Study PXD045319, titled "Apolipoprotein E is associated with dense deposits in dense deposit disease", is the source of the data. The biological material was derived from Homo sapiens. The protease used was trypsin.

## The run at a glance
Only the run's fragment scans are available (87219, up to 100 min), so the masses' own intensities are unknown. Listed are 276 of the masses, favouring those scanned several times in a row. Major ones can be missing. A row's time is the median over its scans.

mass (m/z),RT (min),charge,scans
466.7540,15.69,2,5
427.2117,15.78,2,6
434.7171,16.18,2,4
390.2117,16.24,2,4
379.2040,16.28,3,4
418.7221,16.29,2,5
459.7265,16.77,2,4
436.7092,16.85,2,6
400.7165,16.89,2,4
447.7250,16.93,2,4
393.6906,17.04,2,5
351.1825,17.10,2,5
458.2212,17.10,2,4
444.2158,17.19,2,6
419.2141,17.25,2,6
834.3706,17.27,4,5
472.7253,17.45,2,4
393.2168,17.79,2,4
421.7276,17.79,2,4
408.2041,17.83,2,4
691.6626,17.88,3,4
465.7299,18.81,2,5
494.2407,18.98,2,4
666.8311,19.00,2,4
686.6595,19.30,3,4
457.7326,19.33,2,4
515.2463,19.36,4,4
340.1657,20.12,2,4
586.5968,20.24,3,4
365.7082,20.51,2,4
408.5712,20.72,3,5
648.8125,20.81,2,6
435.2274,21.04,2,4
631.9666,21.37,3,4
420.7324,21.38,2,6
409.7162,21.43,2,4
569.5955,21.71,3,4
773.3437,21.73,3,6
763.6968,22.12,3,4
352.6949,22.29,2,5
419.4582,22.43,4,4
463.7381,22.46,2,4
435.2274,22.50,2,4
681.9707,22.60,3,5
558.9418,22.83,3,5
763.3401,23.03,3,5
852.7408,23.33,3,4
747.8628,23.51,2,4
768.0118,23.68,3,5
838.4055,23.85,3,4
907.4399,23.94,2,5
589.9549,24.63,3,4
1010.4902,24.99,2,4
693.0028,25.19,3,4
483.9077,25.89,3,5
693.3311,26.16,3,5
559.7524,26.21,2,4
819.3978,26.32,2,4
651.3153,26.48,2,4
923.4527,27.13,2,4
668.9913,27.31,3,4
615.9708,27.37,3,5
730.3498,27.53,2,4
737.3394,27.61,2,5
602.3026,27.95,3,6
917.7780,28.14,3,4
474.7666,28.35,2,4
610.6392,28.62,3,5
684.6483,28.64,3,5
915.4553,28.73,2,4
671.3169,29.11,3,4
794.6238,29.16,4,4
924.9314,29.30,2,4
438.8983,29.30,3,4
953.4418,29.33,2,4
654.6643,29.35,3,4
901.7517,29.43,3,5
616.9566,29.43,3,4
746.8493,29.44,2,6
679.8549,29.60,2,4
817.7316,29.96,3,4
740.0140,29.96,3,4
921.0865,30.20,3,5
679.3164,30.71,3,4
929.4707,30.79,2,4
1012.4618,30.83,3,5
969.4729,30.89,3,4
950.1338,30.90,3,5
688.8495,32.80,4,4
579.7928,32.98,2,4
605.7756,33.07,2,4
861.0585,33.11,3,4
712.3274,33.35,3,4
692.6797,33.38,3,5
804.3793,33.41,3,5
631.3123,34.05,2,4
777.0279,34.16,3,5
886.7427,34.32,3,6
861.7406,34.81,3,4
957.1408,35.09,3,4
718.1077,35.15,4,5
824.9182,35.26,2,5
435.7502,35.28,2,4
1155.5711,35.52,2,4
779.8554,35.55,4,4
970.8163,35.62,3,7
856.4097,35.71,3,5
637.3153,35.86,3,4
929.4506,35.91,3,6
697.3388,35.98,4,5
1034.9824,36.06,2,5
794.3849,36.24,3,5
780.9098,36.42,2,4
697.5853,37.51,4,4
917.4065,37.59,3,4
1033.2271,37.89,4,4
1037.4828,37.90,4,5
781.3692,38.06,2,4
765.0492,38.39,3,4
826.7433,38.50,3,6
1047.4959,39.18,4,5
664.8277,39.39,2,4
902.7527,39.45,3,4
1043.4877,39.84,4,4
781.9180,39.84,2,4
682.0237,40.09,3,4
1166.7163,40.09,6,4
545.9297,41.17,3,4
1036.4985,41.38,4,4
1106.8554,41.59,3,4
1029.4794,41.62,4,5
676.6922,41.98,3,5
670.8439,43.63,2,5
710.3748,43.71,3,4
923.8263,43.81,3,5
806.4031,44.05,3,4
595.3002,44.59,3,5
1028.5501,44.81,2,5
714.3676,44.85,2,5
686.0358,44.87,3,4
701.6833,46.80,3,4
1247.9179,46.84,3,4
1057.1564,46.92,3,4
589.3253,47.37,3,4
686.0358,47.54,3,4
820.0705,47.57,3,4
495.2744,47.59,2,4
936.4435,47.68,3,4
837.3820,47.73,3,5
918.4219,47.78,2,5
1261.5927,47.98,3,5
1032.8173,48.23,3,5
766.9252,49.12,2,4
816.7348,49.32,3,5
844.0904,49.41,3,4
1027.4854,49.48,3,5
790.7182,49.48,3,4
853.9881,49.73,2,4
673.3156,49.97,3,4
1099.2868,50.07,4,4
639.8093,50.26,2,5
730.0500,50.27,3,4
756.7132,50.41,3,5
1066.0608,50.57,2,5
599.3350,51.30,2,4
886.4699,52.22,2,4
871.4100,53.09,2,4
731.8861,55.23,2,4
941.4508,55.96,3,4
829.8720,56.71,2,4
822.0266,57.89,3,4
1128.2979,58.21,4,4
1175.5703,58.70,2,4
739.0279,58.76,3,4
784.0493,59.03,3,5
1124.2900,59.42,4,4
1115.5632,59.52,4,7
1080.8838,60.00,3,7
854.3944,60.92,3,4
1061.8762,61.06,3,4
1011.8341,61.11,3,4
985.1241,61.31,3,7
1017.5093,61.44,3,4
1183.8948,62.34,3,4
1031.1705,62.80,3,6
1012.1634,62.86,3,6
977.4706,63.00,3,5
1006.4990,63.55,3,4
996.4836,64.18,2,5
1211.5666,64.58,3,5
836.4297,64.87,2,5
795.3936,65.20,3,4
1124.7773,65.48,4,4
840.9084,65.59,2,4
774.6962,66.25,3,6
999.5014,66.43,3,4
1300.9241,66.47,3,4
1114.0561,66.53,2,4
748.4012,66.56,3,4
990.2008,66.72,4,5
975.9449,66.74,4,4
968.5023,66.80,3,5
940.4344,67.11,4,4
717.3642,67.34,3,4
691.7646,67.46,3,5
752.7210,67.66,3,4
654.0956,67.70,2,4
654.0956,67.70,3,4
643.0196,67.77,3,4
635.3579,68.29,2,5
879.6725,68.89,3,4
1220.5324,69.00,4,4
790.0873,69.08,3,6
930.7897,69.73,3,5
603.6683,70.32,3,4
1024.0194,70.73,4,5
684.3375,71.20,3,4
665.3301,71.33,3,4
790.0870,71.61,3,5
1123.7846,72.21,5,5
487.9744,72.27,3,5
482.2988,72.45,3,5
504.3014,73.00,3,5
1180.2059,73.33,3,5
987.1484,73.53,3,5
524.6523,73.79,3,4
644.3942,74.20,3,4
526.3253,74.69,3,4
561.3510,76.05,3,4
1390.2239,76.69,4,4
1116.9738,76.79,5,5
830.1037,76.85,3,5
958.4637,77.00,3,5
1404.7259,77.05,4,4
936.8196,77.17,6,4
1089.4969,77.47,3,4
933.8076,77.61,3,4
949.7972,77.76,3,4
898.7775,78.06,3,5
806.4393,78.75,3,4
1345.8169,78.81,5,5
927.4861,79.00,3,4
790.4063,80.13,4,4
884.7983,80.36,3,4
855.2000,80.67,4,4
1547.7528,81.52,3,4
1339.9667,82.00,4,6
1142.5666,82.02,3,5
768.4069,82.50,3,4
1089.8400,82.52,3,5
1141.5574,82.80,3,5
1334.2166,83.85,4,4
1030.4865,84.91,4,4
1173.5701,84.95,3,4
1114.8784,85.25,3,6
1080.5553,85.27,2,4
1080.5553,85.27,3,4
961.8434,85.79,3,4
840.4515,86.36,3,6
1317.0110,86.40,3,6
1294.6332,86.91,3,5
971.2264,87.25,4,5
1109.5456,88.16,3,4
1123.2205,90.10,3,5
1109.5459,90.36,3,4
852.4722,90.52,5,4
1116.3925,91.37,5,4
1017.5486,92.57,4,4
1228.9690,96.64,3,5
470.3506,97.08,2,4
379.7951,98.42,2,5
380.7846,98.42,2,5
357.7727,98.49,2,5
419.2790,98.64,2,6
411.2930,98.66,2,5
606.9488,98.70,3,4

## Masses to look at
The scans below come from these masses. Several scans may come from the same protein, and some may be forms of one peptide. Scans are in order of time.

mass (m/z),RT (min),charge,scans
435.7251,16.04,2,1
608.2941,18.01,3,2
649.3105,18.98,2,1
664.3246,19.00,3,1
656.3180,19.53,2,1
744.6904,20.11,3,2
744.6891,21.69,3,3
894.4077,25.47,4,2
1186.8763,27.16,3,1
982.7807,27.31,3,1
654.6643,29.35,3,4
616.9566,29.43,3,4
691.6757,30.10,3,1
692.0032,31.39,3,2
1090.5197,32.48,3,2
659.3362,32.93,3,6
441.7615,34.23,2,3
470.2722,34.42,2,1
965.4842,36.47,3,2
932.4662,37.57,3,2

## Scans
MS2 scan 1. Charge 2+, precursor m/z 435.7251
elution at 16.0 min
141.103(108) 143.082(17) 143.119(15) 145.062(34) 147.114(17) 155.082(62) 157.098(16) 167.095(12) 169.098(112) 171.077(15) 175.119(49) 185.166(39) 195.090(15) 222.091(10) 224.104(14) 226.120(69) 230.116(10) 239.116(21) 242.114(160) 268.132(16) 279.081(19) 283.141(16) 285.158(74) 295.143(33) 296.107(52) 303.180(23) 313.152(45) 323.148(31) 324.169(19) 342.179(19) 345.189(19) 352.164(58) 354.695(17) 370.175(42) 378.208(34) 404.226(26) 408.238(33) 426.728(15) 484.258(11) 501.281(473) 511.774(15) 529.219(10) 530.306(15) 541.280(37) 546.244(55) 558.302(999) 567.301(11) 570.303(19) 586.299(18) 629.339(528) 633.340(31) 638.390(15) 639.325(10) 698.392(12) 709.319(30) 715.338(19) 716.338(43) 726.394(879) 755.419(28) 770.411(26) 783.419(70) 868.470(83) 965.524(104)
Annotated peaks: 141.103 internal PA-CO, 145.062 b2+, 155.082 internal GP, 169.098 internal PA, 175.119 y1+, 224.104 b3-H2O+, 226.120 internal GPA, 230.116 internal TGA, 242.114 b3+, 283.141 internal GPAG, 285.158 a4+, 295.143 b4-H2O+, 303.180 y3+, 313.152 b4+, 342.179 a5+, 352.164 b5-H2O+, 354.695 y8-H2O++, 370.175 b5+, 404.226 y4+, 426.728 precursor-H2O++, 484.258 y5-NH3+, 501.281 y5+, 541.280 y6-NH3+, 558.302 y6+, 629.339 y7+, 726.394 y8+, 783.419 y9+
Best candidate: SGPAGPTGAR (prob. 0.99)
From: Collagen alpha-1(I) chain (COL1A1, P02452)

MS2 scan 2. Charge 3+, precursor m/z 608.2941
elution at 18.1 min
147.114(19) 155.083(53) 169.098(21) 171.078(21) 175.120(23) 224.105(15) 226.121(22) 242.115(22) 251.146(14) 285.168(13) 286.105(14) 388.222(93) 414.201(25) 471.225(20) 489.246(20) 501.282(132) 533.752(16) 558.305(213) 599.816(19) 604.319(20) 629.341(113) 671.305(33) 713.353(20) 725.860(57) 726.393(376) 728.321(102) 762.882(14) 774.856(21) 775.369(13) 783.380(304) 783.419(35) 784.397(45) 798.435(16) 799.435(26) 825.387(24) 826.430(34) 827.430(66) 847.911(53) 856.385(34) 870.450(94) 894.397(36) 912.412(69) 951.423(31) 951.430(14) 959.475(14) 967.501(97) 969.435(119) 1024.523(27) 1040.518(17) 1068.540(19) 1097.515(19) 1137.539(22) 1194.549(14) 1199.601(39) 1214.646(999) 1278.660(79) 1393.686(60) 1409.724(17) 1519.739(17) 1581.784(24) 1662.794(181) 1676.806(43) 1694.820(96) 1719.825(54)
Against scan 1, this peptide measures about 952.42 Da heavier. The peaks in common include that scan's y1+, y5+, y6+, y7+, y8+ and y9+. Shifted by that mass: scan 1's b3+ to 1194.549 (b14+ here).
Annotated peaks: 175.120 y1+, 224.105 internal SGP-H2O, 226.121 b3+, 242.115 internal SGP, 251.146 y5++, 285.168 y3-H2O+, 501.282 y5+, 558.305 y6+, 629.341 y7+, 713.353 y16++, 726.393 y8+, 783.419 y9+, 847.911 y19++, 856.385 b10+, 870.450 y10+, 967.501 y11+, 1024.523 y12+, 1194.549 b14+, 1676.806 y19-H2O+, 1694.820 y19+
Best candidate: GAPGDKGESGPSGPAGPTGAR (prob. 0.99)
From: Collagen alpha-1(I) chain (COL1A1, P02452)

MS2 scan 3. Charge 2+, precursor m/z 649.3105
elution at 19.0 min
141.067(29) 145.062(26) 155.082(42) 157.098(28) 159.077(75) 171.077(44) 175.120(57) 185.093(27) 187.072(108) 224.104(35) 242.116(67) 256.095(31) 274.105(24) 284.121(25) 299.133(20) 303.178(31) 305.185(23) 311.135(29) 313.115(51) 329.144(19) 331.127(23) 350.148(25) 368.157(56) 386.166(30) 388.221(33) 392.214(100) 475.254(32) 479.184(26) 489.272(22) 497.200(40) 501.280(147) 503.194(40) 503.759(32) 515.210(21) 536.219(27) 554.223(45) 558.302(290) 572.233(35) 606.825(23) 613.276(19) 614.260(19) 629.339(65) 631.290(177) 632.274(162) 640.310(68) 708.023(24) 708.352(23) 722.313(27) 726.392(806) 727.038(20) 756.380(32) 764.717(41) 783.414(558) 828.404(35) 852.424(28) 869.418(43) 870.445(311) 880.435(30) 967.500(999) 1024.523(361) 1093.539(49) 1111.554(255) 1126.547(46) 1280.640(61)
Relative to scan 1, the neutral mass is about 427.17 Da heavier. The peaks in common include scan 1's y1+, y3+, y5+, y6+, y7+, y8+ and y9+. Moved by the same mass: scan 1's b2+ to 572.233 (b7+ here).
Annotated peaks: 145.062 internal SG, 155.082 internal GP, 157.098 internal PS-CO, 159.077 a2+, 175.120 y1+, 185.093 internal PS, 187.072 b2+, 224.104 internal SGP-H2O, 242.116 internal SGP, 256.095 b3-H2O+, 274.105 b3+, 303.178 y3+, 313.115 b4-H2O+, 331.127 b4+, 392.214 y9++, 497.200 b6-H2O+, 501.280 y5+, 503.759 y12-H2O++, 515.210 b6+, 554.223 b7-H2O+, 558.302 y6+, 572.233 b7+, 629.339 y7+, 640.310 precursor-H2O++, 722.313 b9-H2O+, 726.392 y8+, 783.414 y9+, 870.445 y10+, 967.500 y11+, 1024.523 y12+, 1093.539 y13-H2O+, 1111.554 y13+
Best candidate: GESGPSGPAGPTGAR (prob. 0.99)
From: Collagen alpha-1(I) chain (COL1A1, P02452)

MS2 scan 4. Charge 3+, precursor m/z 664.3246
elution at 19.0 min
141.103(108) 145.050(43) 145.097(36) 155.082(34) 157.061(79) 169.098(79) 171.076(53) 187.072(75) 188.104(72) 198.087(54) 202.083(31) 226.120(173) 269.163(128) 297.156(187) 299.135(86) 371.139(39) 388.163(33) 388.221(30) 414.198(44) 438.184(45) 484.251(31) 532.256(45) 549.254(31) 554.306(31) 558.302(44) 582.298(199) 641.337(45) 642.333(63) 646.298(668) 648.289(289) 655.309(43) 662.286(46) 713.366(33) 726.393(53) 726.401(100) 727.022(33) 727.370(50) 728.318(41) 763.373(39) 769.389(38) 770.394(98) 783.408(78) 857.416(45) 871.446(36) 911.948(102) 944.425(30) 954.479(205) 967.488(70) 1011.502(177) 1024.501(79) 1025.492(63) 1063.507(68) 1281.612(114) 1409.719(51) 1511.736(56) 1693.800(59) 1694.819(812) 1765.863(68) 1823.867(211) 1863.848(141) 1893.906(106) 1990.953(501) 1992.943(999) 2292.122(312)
Against scan 2, the neutral mass is about 168.09 Da heavier. Shared peaks include that scan's y6+, y8+, y9+, y11+, y12+, y16++ and y19+.
Annotated peaks: 141.103 a2+, 169.098 b2+, 226.120 b3+, 269.163 a4+, 297.156 b4+, 299.135 internal GPSG, 484.251 y11++, 558.302 y6+, 713.366 y16++, 726.393 y8+, 783.408 y9+, 911.948 y21++, 967.488 y11+, 1024.501 y12+, 1694.819 y19+, 1765.863 y20+, 1893.906 y22+, 1990.953 precursor+
Best candidate: PAGAPGDKGESGPSGPAGPTGAR (prob. 0.90)
From: Collagen alpha-1(I) chain (COL1A1, P02452)

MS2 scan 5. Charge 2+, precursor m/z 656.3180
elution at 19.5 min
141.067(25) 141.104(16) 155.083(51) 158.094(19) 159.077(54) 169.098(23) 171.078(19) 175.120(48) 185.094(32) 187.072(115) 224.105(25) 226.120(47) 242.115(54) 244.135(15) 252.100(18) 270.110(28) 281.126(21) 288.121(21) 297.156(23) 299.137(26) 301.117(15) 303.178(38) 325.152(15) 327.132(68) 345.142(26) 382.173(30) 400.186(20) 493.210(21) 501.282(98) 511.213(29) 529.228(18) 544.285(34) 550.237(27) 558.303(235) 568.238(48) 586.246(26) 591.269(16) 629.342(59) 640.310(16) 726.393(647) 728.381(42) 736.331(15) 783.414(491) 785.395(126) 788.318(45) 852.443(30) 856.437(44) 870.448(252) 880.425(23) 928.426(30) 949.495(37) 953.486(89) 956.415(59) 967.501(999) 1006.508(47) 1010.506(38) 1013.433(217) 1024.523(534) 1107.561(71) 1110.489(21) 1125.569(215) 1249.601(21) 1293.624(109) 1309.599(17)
Annotated peaks: -
Best candidate: not identified

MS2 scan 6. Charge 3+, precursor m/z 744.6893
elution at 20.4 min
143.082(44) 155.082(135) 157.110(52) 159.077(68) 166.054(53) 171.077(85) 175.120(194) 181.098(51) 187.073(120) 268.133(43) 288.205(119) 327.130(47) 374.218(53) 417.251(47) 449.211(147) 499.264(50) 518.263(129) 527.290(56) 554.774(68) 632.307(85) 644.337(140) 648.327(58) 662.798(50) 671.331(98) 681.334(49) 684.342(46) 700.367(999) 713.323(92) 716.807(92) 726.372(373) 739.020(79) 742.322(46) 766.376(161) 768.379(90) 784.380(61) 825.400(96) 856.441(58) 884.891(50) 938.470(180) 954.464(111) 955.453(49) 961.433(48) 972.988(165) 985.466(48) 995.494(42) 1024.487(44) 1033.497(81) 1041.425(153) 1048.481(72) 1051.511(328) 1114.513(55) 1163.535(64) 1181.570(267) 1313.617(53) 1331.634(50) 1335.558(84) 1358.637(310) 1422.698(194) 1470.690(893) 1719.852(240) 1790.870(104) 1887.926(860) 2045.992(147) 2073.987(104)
Annotated peaks: 159.077 a2+, 187.073 b2+, 268.133 internal P[Oxidation]GP, 327.130 b4-H2O+, 554.774 y12++, 671.331 y7+, 739.020 precursor-NH3+++, 768.379 y8+, 825.400 y9+, 938.470 y10+, 972.988 y21++, 1033.497 y11-H2O+, 1051.511 y11+, 1163.535 b13-H2O+, 1181.570 b13+, 1719.852 y18+, 1790.870 y19+, 1887.926 y20+, 2045.992 y22+
Best candidate: GETGPAGRP[Oxidation]GEVGP[Oxidation]P[Oxidation]GPP[Oxidation]GPAGEK (prob. 0.15) or GETGPAGRP[Oxidation]GEVGPP[Oxidation]GP[Oxidation]P[Oxidation]GPAGEK (prob. 0.10) or something else (prob. 0.75)
The site of the modification is ambiguous.
From: Collagen alpha-1(I) chain (COL1A1, P02452), if the peptide is right

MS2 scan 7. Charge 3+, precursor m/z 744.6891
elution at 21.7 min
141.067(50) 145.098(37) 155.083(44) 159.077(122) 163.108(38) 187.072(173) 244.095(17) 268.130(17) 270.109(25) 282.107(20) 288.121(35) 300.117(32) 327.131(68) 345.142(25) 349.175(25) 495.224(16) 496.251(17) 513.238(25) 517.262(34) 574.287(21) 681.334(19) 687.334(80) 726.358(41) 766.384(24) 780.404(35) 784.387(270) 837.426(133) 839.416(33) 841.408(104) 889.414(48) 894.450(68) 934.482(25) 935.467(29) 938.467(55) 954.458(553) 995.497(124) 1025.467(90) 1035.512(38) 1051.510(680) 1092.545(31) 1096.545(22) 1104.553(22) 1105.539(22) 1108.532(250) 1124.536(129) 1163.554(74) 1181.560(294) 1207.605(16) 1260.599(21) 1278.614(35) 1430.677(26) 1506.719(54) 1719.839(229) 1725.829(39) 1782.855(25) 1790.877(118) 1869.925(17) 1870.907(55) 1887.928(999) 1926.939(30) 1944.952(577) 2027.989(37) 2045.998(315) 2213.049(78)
Annotated peaks: -
Best candidate: no reliable match

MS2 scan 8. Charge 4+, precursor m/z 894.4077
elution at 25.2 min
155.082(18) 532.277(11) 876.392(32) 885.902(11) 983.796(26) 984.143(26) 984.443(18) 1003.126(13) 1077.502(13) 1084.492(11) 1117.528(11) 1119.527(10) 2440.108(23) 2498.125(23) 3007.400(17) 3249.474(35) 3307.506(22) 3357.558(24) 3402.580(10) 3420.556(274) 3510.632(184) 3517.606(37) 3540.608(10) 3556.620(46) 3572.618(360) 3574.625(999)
Annotated peaks: 155.082 b2+, 532.277 y6+, 983.796 y32+++, 1077.502 b12+, 1117.528 y12+, 2440.108 b27-H2O+, 2498.125 y27+, 3307.506 y36+, 3420.556 y37+, 3517.606 y38+, 3574.625 precursor+
Best candidate: GPP[Oxidation]GPM[Oxidation]GPP[Oxidation]GLAGPP[Oxidation]GESGREGAP[Oxidation]GAEGSP[Oxidation]GRDGSP[Oxidation]GAK (prob. 0.30) or something else (prob. 0.70)
From: Collagen alpha-1(I) chain (COL1A1, P02452), if the peptide is right

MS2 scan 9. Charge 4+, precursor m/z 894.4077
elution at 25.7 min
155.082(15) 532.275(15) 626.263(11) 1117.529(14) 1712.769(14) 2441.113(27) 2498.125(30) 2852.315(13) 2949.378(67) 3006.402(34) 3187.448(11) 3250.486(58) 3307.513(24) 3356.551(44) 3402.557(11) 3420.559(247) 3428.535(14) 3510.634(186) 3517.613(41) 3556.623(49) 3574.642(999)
Annotated peaks: 155.082 b2+, 532.275 y6+, 626.263 b7+, 1117.529 y12+, 2441.113 y26+, 2498.125 y27+, 2852.315 y31+, 2949.378 y32+, 3006.402 y33+, 3187.448 b35+, 3250.486 y35+, 3307.513 y36+, 3402.557 y37-H2O+, 3420.559 y37+, 3428.535 b38+, 3517.613 y38+, 3574.642 precursor+
Best candidate: GPP[Oxidation]GP[Oxidation]MGPP[Oxidation]GLAGPP[Oxidation]GESGREGAP[Oxidation]GAEGSP[Oxidation]GRDGSP[Oxidation]GAK (prob. 0.20) or GPP[Oxidation]GPM[Oxidation]GPP[Oxidation]GLAGPP[Oxidation]GESGREGAP[Oxidation]GAEGSP[Oxidation]GRDGSP[Oxidation]GAK (prob. 0.15) or something else (prob. 0.65)
The site of the modification is ambiguous.
From: Collagen alpha-1(I) chain (COL1A1, P02452), if the peptide is right

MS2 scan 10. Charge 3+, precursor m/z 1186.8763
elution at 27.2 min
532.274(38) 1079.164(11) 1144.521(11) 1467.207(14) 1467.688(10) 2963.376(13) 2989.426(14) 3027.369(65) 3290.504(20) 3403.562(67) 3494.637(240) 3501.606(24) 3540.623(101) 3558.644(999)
Annotated peaks: -
Best candidate: unidentified

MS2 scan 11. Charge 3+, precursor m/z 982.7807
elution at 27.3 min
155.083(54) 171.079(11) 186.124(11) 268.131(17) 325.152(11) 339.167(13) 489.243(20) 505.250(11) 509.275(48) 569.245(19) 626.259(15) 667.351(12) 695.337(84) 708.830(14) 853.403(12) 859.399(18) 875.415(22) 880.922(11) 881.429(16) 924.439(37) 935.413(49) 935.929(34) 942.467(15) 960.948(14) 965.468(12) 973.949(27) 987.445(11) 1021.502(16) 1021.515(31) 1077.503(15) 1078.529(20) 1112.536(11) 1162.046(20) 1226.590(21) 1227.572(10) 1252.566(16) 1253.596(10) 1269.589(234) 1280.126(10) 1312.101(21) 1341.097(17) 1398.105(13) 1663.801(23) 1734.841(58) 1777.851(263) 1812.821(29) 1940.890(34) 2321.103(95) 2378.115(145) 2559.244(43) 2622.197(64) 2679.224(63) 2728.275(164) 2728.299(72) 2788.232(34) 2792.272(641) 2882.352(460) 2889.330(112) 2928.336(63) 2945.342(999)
Annotated peaks: 155.083 b2+, 268.131 b3+, 325.152 b4+, 339.167 internal AGPP[Oxidation], 489.243 y5+, 509.275 internal PP[Oxidation]GLAG, 569.245 b6+, 626.259 b7+, 708.830 y15++, 859.399 y9+, 935.413 y20++, 987.445 y11+, 1077.503 b12+, 1112.536 y24++, 1812.821 y19+, 1940.890 y21+, 2321.103 y25+, 2378.115 y26+, 2622.197 y28+, 2679.224 y29+, 2792.272 y30+, 2889.330 y31+
Best candidate: GPP[Oxidation]GP[Oxidation]MGPP[Oxidation]GLAGPP[Oxidation]GESGREGAP[Oxidation]GAEGSP[Oxidation]GR (prob. 0.35) or something else (prob. 0.65)
From: Collagen alpha-1(I) chain (COL1A1, P02452), if the peptide is right

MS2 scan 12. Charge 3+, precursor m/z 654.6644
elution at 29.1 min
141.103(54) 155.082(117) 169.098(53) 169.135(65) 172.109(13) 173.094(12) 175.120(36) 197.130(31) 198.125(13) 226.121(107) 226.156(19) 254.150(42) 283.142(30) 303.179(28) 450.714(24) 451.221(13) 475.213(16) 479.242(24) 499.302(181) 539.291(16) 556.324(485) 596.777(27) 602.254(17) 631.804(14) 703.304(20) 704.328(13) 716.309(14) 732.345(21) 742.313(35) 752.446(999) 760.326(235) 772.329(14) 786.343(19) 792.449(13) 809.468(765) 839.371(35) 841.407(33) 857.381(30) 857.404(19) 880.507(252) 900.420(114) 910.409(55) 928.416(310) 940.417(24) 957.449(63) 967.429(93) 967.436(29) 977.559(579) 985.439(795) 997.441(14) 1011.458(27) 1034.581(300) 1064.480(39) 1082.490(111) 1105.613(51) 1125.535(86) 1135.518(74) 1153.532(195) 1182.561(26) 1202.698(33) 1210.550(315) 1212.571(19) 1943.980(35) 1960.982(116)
Annotated peaks: 141.103 internal PA-CO, 155.082 internal GP, 169.098 internal PA, 169.135 internal PV-CO, 175.120 y1+, 197.130 internal PV, 226.121 internal GPA, 254.150 internal GPV, 283.142 internal GPAG, 303.179 y3+, 499.302 y5+, 539.291 y6-NH3+, 556.324 y6+, 596.777 b14-H2O++, 602.254 b6+, 703.304 b7+, 732.345 b17++, 742.313 b8-H2O+, 752.446 y8+, 760.326 b8+, 792.449 y9-NH3+, 809.468 y9+, 839.371 b9-H2O+, 857.381 b9+, 880.507 y10+, 900.420 a10+, 910.409 b10-H2O+, 928.416 b10+, 957.449 a11+, 967.429 b11-H2O+, 977.559 y11+, 985.439 b11+, 1034.581 y12+, 1064.480 b12-H2O+, 1082.490 b12+, 1105.613 y13+, 1125.535 a13+, 1135.518 b13-H2O+, 1153.532 b13+, 1182.561 a14+, 1210.550 b14+
Best candidate: SGDRGETGPAGPAGPVGPVGAR (prob. 0.99)
From: Collagen alpha-1(I) chain (COL1A1, P02452)

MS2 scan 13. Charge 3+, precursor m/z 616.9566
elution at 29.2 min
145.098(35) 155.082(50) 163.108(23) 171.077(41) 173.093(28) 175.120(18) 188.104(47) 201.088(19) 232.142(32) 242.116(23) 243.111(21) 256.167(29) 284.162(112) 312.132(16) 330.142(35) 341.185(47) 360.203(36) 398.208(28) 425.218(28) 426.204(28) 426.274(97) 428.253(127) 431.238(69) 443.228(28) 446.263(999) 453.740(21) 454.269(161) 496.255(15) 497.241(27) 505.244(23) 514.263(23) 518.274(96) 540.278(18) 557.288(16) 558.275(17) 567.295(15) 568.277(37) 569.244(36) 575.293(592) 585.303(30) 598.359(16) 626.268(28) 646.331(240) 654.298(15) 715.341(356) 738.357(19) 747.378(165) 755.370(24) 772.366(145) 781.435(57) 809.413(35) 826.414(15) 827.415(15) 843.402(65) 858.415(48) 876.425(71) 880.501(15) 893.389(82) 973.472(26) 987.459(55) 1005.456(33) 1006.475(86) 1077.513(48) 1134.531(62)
Annotated peaks: 175.120 y1+, 232.142 y2+, 243.111 b3+, 256.167 internal LAA, 312.132 b4-H2O+, 330.142 b4+, 360.203 y3+, 425.218 b5-H2O+, 426.204 b5-NH3+, 431.238 y4+, 443.228 b5+, 496.255 b6-H2O+, 497.241 b6-NH3+, 514.263 b6+, 518.274 y5+, 557.288 y6-H2O+, 558.275 y6-NH3+, 567.295 b7-H2O+, 568.277 b7-NH3+, 575.293 y6+, 585.303 b7+, 646.331 y7+, 747.378 y8+, 755.370 b9-H2O+, 826.414 b10-H2O+, 827.415 b10-H2O+ isotope, 858.415 y9-H2O+, 876.425 y9+, 973.472 b11+, 987.459 y10-H2O+, 1005.456 y10+
Best candidate: AGNSLAASTAEETAGSAQGR (prob. 0.90)
From: Laminin subunit beta-2 (LAMB2, P55268)

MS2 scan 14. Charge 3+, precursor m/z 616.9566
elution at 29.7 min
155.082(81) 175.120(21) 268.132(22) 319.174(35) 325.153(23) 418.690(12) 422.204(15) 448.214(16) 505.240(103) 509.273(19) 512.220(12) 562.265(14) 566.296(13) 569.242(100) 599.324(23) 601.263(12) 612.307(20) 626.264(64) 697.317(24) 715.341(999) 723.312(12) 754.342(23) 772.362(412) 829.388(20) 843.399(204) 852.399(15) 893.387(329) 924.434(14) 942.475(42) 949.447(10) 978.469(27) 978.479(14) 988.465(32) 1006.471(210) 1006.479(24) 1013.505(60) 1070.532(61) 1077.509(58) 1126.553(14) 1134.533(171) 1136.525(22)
Annotated peaks: 155.082 b2+, 175.120 y1+, 268.132 b3+, 319.174 y3+, 325.153 b4+, 422.204 b5+, 448.214 y4+, 505.240 y5+, 509.273 internal PP[Oxidation]GLAG, 512.220 internal PP[Oxidation]GPM[Oxidation], 562.265 b7-CH4SO+, 569.242 b6+, 601.263 y6-NH3+, 612.307 y13++, 626.264 b7+, 715.341 y7+, 723.312 b8+, 772.362 y8+, 829.388 b10-CH4SO+, 843.399 y9+, 893.387 b10+, 942.475 b11-CH4SO+, 978.479 a11+, 988.465 b11-H2O+, 1006.471 b11+, 1013.505 y11+, 1070.532 b13-CH4SO+, 1077.509 b12+, 1126.553 y12+, 1134.533 b13+
Best candidate: GPP[Oxidation]GPM[Oxidation]GPP[Oxidation]GLAGPP[Oxidation]GESGR (prob. 0.55) or GPP[Oxidation]GP[Oxidation]MGPP[Oxidation]GLAGPP[Oxidation]GESGR (prob. 0.20) or something else (prob. 0.25)
The site of the modification is ambiguous.
From: Collagen alpha-1(I) chain (COL1A1, P02452), if the peptide is right

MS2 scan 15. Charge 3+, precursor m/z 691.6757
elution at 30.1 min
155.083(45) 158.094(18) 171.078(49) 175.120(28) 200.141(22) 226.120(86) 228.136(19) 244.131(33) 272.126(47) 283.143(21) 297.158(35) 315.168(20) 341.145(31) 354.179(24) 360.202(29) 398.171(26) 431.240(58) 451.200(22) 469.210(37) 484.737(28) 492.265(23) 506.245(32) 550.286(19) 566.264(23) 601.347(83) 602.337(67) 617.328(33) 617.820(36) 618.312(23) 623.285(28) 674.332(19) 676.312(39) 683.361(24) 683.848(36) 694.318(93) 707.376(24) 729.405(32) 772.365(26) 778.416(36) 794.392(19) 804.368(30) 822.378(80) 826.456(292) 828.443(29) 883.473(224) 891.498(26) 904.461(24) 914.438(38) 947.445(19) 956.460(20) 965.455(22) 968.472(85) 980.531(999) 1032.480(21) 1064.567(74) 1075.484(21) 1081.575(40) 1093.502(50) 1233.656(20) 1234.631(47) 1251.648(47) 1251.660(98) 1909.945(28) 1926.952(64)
Annotated peaks: 155.083 internal PG, 158.094 y1-NH3+, 175.120 y1+, 226.120 internal PQ, 283.143 internal GPQ, 297.158 internal PAGA, 341.145 internal PGAD, 360.202 y3+, 398.171 internal PGADG, 431.240 y4+, 601.347 y6+, 729.405 y7+, 826.456 y8+, 883.473 y9+, 956.460 y22-NH3++, 980.531 y10+, 1064.567 y11-NH3+, 1075.484 b14-H2O+, 1081.575 y11+, 1093.502 b14+
Best candidate: GSPGADGPAGAPGTPGPQGIAGQR (prob. 0.90)
From: Collagen alpha-1(I) chain (COL1A1, P02452)

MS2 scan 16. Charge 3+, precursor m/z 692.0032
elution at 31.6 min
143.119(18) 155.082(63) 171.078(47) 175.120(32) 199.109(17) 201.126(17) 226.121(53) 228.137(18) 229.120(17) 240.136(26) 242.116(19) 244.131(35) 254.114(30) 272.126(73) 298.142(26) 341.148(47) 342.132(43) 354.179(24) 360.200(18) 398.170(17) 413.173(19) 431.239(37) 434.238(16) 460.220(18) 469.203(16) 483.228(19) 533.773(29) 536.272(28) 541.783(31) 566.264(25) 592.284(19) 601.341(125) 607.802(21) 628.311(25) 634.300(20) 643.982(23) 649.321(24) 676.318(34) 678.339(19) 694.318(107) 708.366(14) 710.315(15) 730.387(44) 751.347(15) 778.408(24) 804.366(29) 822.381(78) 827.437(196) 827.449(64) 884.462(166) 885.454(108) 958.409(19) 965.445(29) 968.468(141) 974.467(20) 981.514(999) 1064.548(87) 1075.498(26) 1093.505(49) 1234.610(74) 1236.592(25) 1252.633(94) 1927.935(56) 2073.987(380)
Relative to scan 15, this peptide measures about 0.98 Da heavier. The peaks in common include scan 15's b14+, y1+, y3+, y4+ and y6+. Shifted by that mass: that scan's y7+ to 730.387, y8+ to 827.437, y9+ to 884.462, y10+ to 981.514.
Annotated peaks: 155.082 internal PG, 175.120 y1+, 199.109 internal TP, 226.121 internal PGA, 242.116 b3+, 341.148 internal PGAD, 360.200 y3+, 398.170 internal PGADG, 431.239 y4+, 541.783 y11++, 601.341 y6+, 710.315 b9+, 730.387 y7+, 827.437 y8+, 884.462 y9+, 981.514 y10+, 1064.548 y11-H2O+, 1075.498 b14-H2O+, 1093.505 b14+
Best candidate: GSPGADGPAGAPGTPGPQ[Deamidated]GIAGQR (prob. 0.90)
From: Collagen alpha-1(I) chain (COL1A1, P02452)

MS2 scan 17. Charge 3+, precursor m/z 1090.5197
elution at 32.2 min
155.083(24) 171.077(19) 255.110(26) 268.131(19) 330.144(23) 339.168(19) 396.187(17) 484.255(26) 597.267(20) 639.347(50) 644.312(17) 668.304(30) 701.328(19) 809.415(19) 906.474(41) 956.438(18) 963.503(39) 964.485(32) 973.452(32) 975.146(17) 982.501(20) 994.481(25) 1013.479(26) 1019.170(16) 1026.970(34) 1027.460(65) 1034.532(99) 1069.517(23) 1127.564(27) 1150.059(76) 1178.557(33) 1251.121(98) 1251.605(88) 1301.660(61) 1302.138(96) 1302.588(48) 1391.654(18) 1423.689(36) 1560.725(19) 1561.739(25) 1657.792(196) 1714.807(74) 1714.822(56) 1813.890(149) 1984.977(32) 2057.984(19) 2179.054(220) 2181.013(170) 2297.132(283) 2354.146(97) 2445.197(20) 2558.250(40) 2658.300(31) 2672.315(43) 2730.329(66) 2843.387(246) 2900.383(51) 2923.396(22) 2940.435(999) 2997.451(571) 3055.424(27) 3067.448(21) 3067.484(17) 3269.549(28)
Annotated peaks: 255.110 b4-H2O+, 268.131 internal GPP[Oxidation], 330.144 internal SGNA, 339.168 internal AGPP[Oxidation], 396.187 internal P[Oxidation]GPAG, 639.347 y7+, 809.415 y9+, 906.474 y10+, 963.503 y11+, 1034.532 y12+, 1251.121 y28++, 1423.689 b17-H2O+, 1984.977 y22+, 2354.146 y27+, 2558.250 y29+, 2730.329 y31+, 2900.383 y33+, 2997.451 y34+, 3269.549 precursor+
Best candidate: GSAGPP[Oxidation]GATGFP[Oxidation]GAAGRVGP[Oxidation]P[Oxidation]GPSGNAGPP[Oxidation]GPP[Oxidation]GPAGK (prob. 0.15) or GSAGPP[Oxidation]GATGFP[Oxidation]GAAGRVGPP[Oxidation]GP[Oxidation]SGNAGPP[Oxidation]GPP[Oxidation]GPAGK (prob. 0.15) or something else (prob. 0.70)
The site of the modification is ambiguous.
From: Collagen alpha-1(I) chain (COL1A1, P02452), if the peptide is right

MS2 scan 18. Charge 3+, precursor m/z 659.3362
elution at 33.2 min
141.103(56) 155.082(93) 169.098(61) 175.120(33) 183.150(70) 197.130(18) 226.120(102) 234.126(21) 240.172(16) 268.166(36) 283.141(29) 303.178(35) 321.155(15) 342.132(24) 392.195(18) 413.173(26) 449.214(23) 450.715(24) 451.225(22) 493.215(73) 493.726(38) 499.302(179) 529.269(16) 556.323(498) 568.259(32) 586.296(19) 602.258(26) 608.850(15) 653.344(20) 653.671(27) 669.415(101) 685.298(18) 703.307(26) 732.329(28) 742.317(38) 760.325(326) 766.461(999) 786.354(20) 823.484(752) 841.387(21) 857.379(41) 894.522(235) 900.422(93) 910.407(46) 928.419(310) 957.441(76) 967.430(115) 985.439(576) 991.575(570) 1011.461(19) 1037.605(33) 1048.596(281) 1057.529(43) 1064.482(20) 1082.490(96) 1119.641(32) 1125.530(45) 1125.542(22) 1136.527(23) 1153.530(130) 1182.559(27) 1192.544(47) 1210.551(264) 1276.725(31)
Annotated peaks: -
Best candidate: no confident match

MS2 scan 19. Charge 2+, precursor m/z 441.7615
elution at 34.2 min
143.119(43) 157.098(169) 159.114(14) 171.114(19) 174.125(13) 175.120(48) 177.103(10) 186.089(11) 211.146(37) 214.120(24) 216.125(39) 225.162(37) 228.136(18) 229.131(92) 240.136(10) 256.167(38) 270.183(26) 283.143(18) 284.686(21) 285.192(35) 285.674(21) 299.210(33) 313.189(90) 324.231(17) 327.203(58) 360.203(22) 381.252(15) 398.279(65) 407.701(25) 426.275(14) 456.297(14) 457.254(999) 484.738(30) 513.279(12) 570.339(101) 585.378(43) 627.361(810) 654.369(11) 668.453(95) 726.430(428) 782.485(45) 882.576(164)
Annotated peaks: 143.119 internal GL-CO, 157.098 b2+, 171.114 internal GL, 175.120 y1+, 186.089 internal GQ, 211.146 internal LP, 229.131 y4++, 256.167 b3+, 270.183 internal VGL, 283.143 internal PGQ, 285.192 a4+, 285.674 y5++, 313.189 b4+, 360.203 y3+, 398.279 a5+, 426.275 b5+, 457.254 y4+, 570.339 y5+, 627.361 y6+, 726.430 y7+
Best candidate: GVVGLPGQR (prob. 0.99)
From: Collagen alpha-1(I) chain (COL1A1, P02452)

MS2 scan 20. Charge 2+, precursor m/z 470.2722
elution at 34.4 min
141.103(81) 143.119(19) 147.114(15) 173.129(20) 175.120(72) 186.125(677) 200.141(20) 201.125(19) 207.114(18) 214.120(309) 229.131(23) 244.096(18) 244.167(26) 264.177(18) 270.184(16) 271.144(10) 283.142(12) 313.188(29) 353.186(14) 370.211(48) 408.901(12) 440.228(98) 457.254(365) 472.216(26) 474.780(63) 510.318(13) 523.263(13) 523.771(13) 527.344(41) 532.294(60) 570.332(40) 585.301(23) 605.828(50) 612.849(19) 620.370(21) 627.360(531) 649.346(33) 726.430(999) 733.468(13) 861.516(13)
Against scan 19, the neutral mass is about 57.02 Da heavier. The peaks in common include scan 19's y1+, y4+, y4++, y6+ and y7+. Moved by the same mass: that scan's b2+ to 214.120, b3+ to 313.188, b4+ to 370.211.
Annotated peaks: 175.120 y1+, 186.125 a2+, 214.120 b2+, 229.131 y4++, 270.184 internal VGL, 283.142 internal PGQ, 313.188 b3+, 370.211 b4+, 440.228 y4-NH3+, 457.254 y4+, 627.360 y6+, 726.430 y7+
Best candidate: [Carbamidomethyl]-GVVGLPGQR (prob. 0.65) or something else (prob. 0.35)
From: Collagen alpha-1(I) chain (COL1A1, P02452), if the peptide is right

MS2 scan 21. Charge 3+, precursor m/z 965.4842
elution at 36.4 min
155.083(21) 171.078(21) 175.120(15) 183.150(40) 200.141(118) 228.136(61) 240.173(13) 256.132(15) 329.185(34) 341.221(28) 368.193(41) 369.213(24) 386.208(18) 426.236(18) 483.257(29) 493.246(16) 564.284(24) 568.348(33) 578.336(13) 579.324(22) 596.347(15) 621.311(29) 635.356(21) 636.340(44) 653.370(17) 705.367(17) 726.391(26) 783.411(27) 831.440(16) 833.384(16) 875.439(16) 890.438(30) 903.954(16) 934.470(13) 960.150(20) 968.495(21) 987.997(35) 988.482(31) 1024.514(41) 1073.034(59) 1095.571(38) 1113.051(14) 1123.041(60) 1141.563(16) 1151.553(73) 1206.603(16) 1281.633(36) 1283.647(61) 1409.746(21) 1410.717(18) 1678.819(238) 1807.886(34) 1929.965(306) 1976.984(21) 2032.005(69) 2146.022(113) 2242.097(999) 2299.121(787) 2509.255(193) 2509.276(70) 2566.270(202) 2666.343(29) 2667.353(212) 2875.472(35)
Annotated peaks: 155.083 internal GP, 175.120 y1+, 200.141 a2+, 228.136 b2+, 256.132 internal TGP, 329.185 b3+, 368.193 b4-H2O+, 369.213 internal LTGP, 386.208 b4+, 483.257 b5+, 568.348 a6+, 578.336 b6-H2O+, 596.347 b6+, 635.356 b7-H2O+, 653.370 b7+, 726.391 y8+, 783.411 y9+, 1024.514 y12+, 1073.034 y25++, 1113.051 y26-NH3++, 1141.563 y27-NH3++, 1206.603 y28++, 1283.647 y30++, 2242.097 y26+, 2299.121 y27+, 2509.255 y29+, 2566.270 y30+, 2667.353 y31+
Best candidate: [Carbamidomethyl]-GLTGPIGPPGPAGAPGDKGESGPSGPAGPTGAR (prob. 0.25) or something else (prob. 0.75)
From: Collagen alpha-1(I) chain (COL1A1, P02452), if the peptide is right

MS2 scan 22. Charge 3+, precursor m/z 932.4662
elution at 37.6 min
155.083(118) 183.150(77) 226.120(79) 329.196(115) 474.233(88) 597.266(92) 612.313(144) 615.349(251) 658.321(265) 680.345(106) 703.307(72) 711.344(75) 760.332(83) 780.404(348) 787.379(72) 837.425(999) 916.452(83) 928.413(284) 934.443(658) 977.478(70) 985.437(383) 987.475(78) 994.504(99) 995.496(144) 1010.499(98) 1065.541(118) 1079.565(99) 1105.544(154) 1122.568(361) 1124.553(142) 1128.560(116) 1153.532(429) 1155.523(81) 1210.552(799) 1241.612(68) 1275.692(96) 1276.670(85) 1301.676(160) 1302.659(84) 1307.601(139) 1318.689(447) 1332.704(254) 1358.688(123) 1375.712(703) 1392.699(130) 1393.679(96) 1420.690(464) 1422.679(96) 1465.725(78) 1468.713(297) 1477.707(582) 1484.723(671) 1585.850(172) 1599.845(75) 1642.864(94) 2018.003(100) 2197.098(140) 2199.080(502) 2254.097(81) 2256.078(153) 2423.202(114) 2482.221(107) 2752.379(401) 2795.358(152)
Annotated peaks: 226.120 internal GPA, 329.196 y3+, 597.266 b14-NH3++, 703.307 b7+, 760.332 b8+, 928.413 b10+, 985.437 b11+, 1079.565 y11+, 1153.532 b13+, 1210.552 b14+, 1307.601 b15+, 1332.704 y14+, 1585.850 y17+, 1642.864 y18+
Best candidate: SGDRGETGPAGPAGPVGPVGARGPAGP[Oxidation]QGPR (prob. 0.15) or SGDRGETGPAGPAGPVGPVGARGP[Oxidation]AGPQGPR (prob. 0.10) or SGDRGETGPAGPAGPVGP[Oxidation]VGARGPAGPQGPR (prob. 0.10) or something else (prob. 0.65)
The site of the modification is ambiguous.
From: Collagen alpha-1(I) chain (COL1A1, P02452), if the peptide is right

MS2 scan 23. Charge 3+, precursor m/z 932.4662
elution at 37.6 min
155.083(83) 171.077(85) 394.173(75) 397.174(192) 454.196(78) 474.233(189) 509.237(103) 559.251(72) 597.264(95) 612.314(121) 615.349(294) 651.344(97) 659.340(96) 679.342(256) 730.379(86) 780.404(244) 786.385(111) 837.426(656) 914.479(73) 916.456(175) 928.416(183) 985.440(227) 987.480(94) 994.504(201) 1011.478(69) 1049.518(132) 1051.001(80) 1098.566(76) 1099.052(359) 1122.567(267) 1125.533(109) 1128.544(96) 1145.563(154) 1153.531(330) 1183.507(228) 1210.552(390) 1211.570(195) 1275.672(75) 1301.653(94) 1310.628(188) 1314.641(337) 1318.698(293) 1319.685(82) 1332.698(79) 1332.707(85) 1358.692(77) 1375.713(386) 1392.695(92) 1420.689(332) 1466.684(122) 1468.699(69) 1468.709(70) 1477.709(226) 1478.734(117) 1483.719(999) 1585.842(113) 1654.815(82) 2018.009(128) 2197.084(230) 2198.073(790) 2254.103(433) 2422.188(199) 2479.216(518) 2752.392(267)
Annotated peaks: 597.264 b14-NH3++, 928.416 b10+, 985.440 b11+, 1049.518 b24++, 1125.533 a13+, 1153.531 b13+, 1210.552 b14+, 1332.707 y14+
Best candidate: SGDRGETGPAGPAGPVGPVGARGPAGP[Oxidation]QGPR (prob. 0.10) or SGDRGETGPAGPAGPVGPVGARGPAGPQGP[Oxidation]R (prob. 0.10) or SGDRGETGPAGPAGPVGP[Oxidation]VGARGPAGPQGPR (prob. 0.05) or something else (prob. 0.75)
The site of the modification is ambiguous.
From: Collagen alpha-1(I) chain (COL1A1, P02452), if the peptide is right

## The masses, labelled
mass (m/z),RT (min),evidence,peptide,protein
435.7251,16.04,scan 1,SGPAGPTGAR,COL1A1
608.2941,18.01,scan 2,GAPGDKGESGPSGPAGPTGAR,COL1A1
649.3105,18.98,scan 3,GESGPSGPAGPTGAR,COL1A1
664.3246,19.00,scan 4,PAGAPGDKGESGPSGPAGPTGAR,COL1A1
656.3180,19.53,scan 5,unknown,-
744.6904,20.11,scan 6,GETGPAGRP[Oxidation]GEVGP[Oxidation]P[Oxidation]GPP[Oxidation]GPAGEK (only a guess),"COL1A1, if the peptide is right"
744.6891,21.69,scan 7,unknown,-
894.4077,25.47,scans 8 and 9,GPP[Oxidation]GPM[Oxidation]GPP[Oxidation]GLAGPP[Oxidation]GESGREGAP[Oxidation]GAEGSP[Oxidation]GRDGSP[Oxidation]GAK (only a guess),"COL1A1, if the peptide is right"
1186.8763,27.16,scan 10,unknown,-
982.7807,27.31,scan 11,GPP[Oxidation]GP[Oxidation]MGPP[Oxidation]GLAGPP[Oxidation]GESGREGAP[Oxidation]GAEGSP[Oxidation]GR (only a guess),"COL1A1, if the peptide is right"
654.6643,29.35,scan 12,SGDRGETGPAGPAGPVGPVGAR,COL1A1
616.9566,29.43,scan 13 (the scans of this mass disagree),AGNSLAASTAEETAGSAQGR,LAMB2
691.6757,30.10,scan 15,GSPGADGPAGAPGTPGPQGIAGQR,COL1A1
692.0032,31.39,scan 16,GSPGADGPAGAPGTPGPQ[Deamidated]GIAGQR,COL1A1
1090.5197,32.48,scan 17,GSAGPP[Oxidation]GATGFP[Oxidation]GAAGRVGP[Oxidation]P[Oxidation]GPSGNAGPP[Oxidation]GPP[Oxidation]GPAGK (only a guess),"COL1A1, if the peptide is right"
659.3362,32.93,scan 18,unknown,-
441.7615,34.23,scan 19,GVVGLPGQR,COL1A1
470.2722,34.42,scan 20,[Carbamidomethyl]-GVVGLPGQR (uncertain),"COL1A1, if the peptide is right"
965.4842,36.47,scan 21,[Carbamidomethyl]-GLTGPIGPPGPAGAPGDKGESGPSGPAGPTGAR (only a guess),"COL1A1, if the peptide is right"
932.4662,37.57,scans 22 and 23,SGDRGETGPAGPAGPVGPVGARGPAGP[Oxidation]QGPR (only a guess),"COL1A1, if the peptide is right"

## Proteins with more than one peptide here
- Scans 1, 2, 3, 4, 12, 15, 16 and 19: 7 peptides of Collagen alpha-1(I) chain (COL1A1, P02452). These scans cover residues 774-796, 935-967 and 1063-1084 of its 1464 residues. Scans 6, 8, 9, 11, 14, 17, 20, 21, 22 and 23 may belong here too.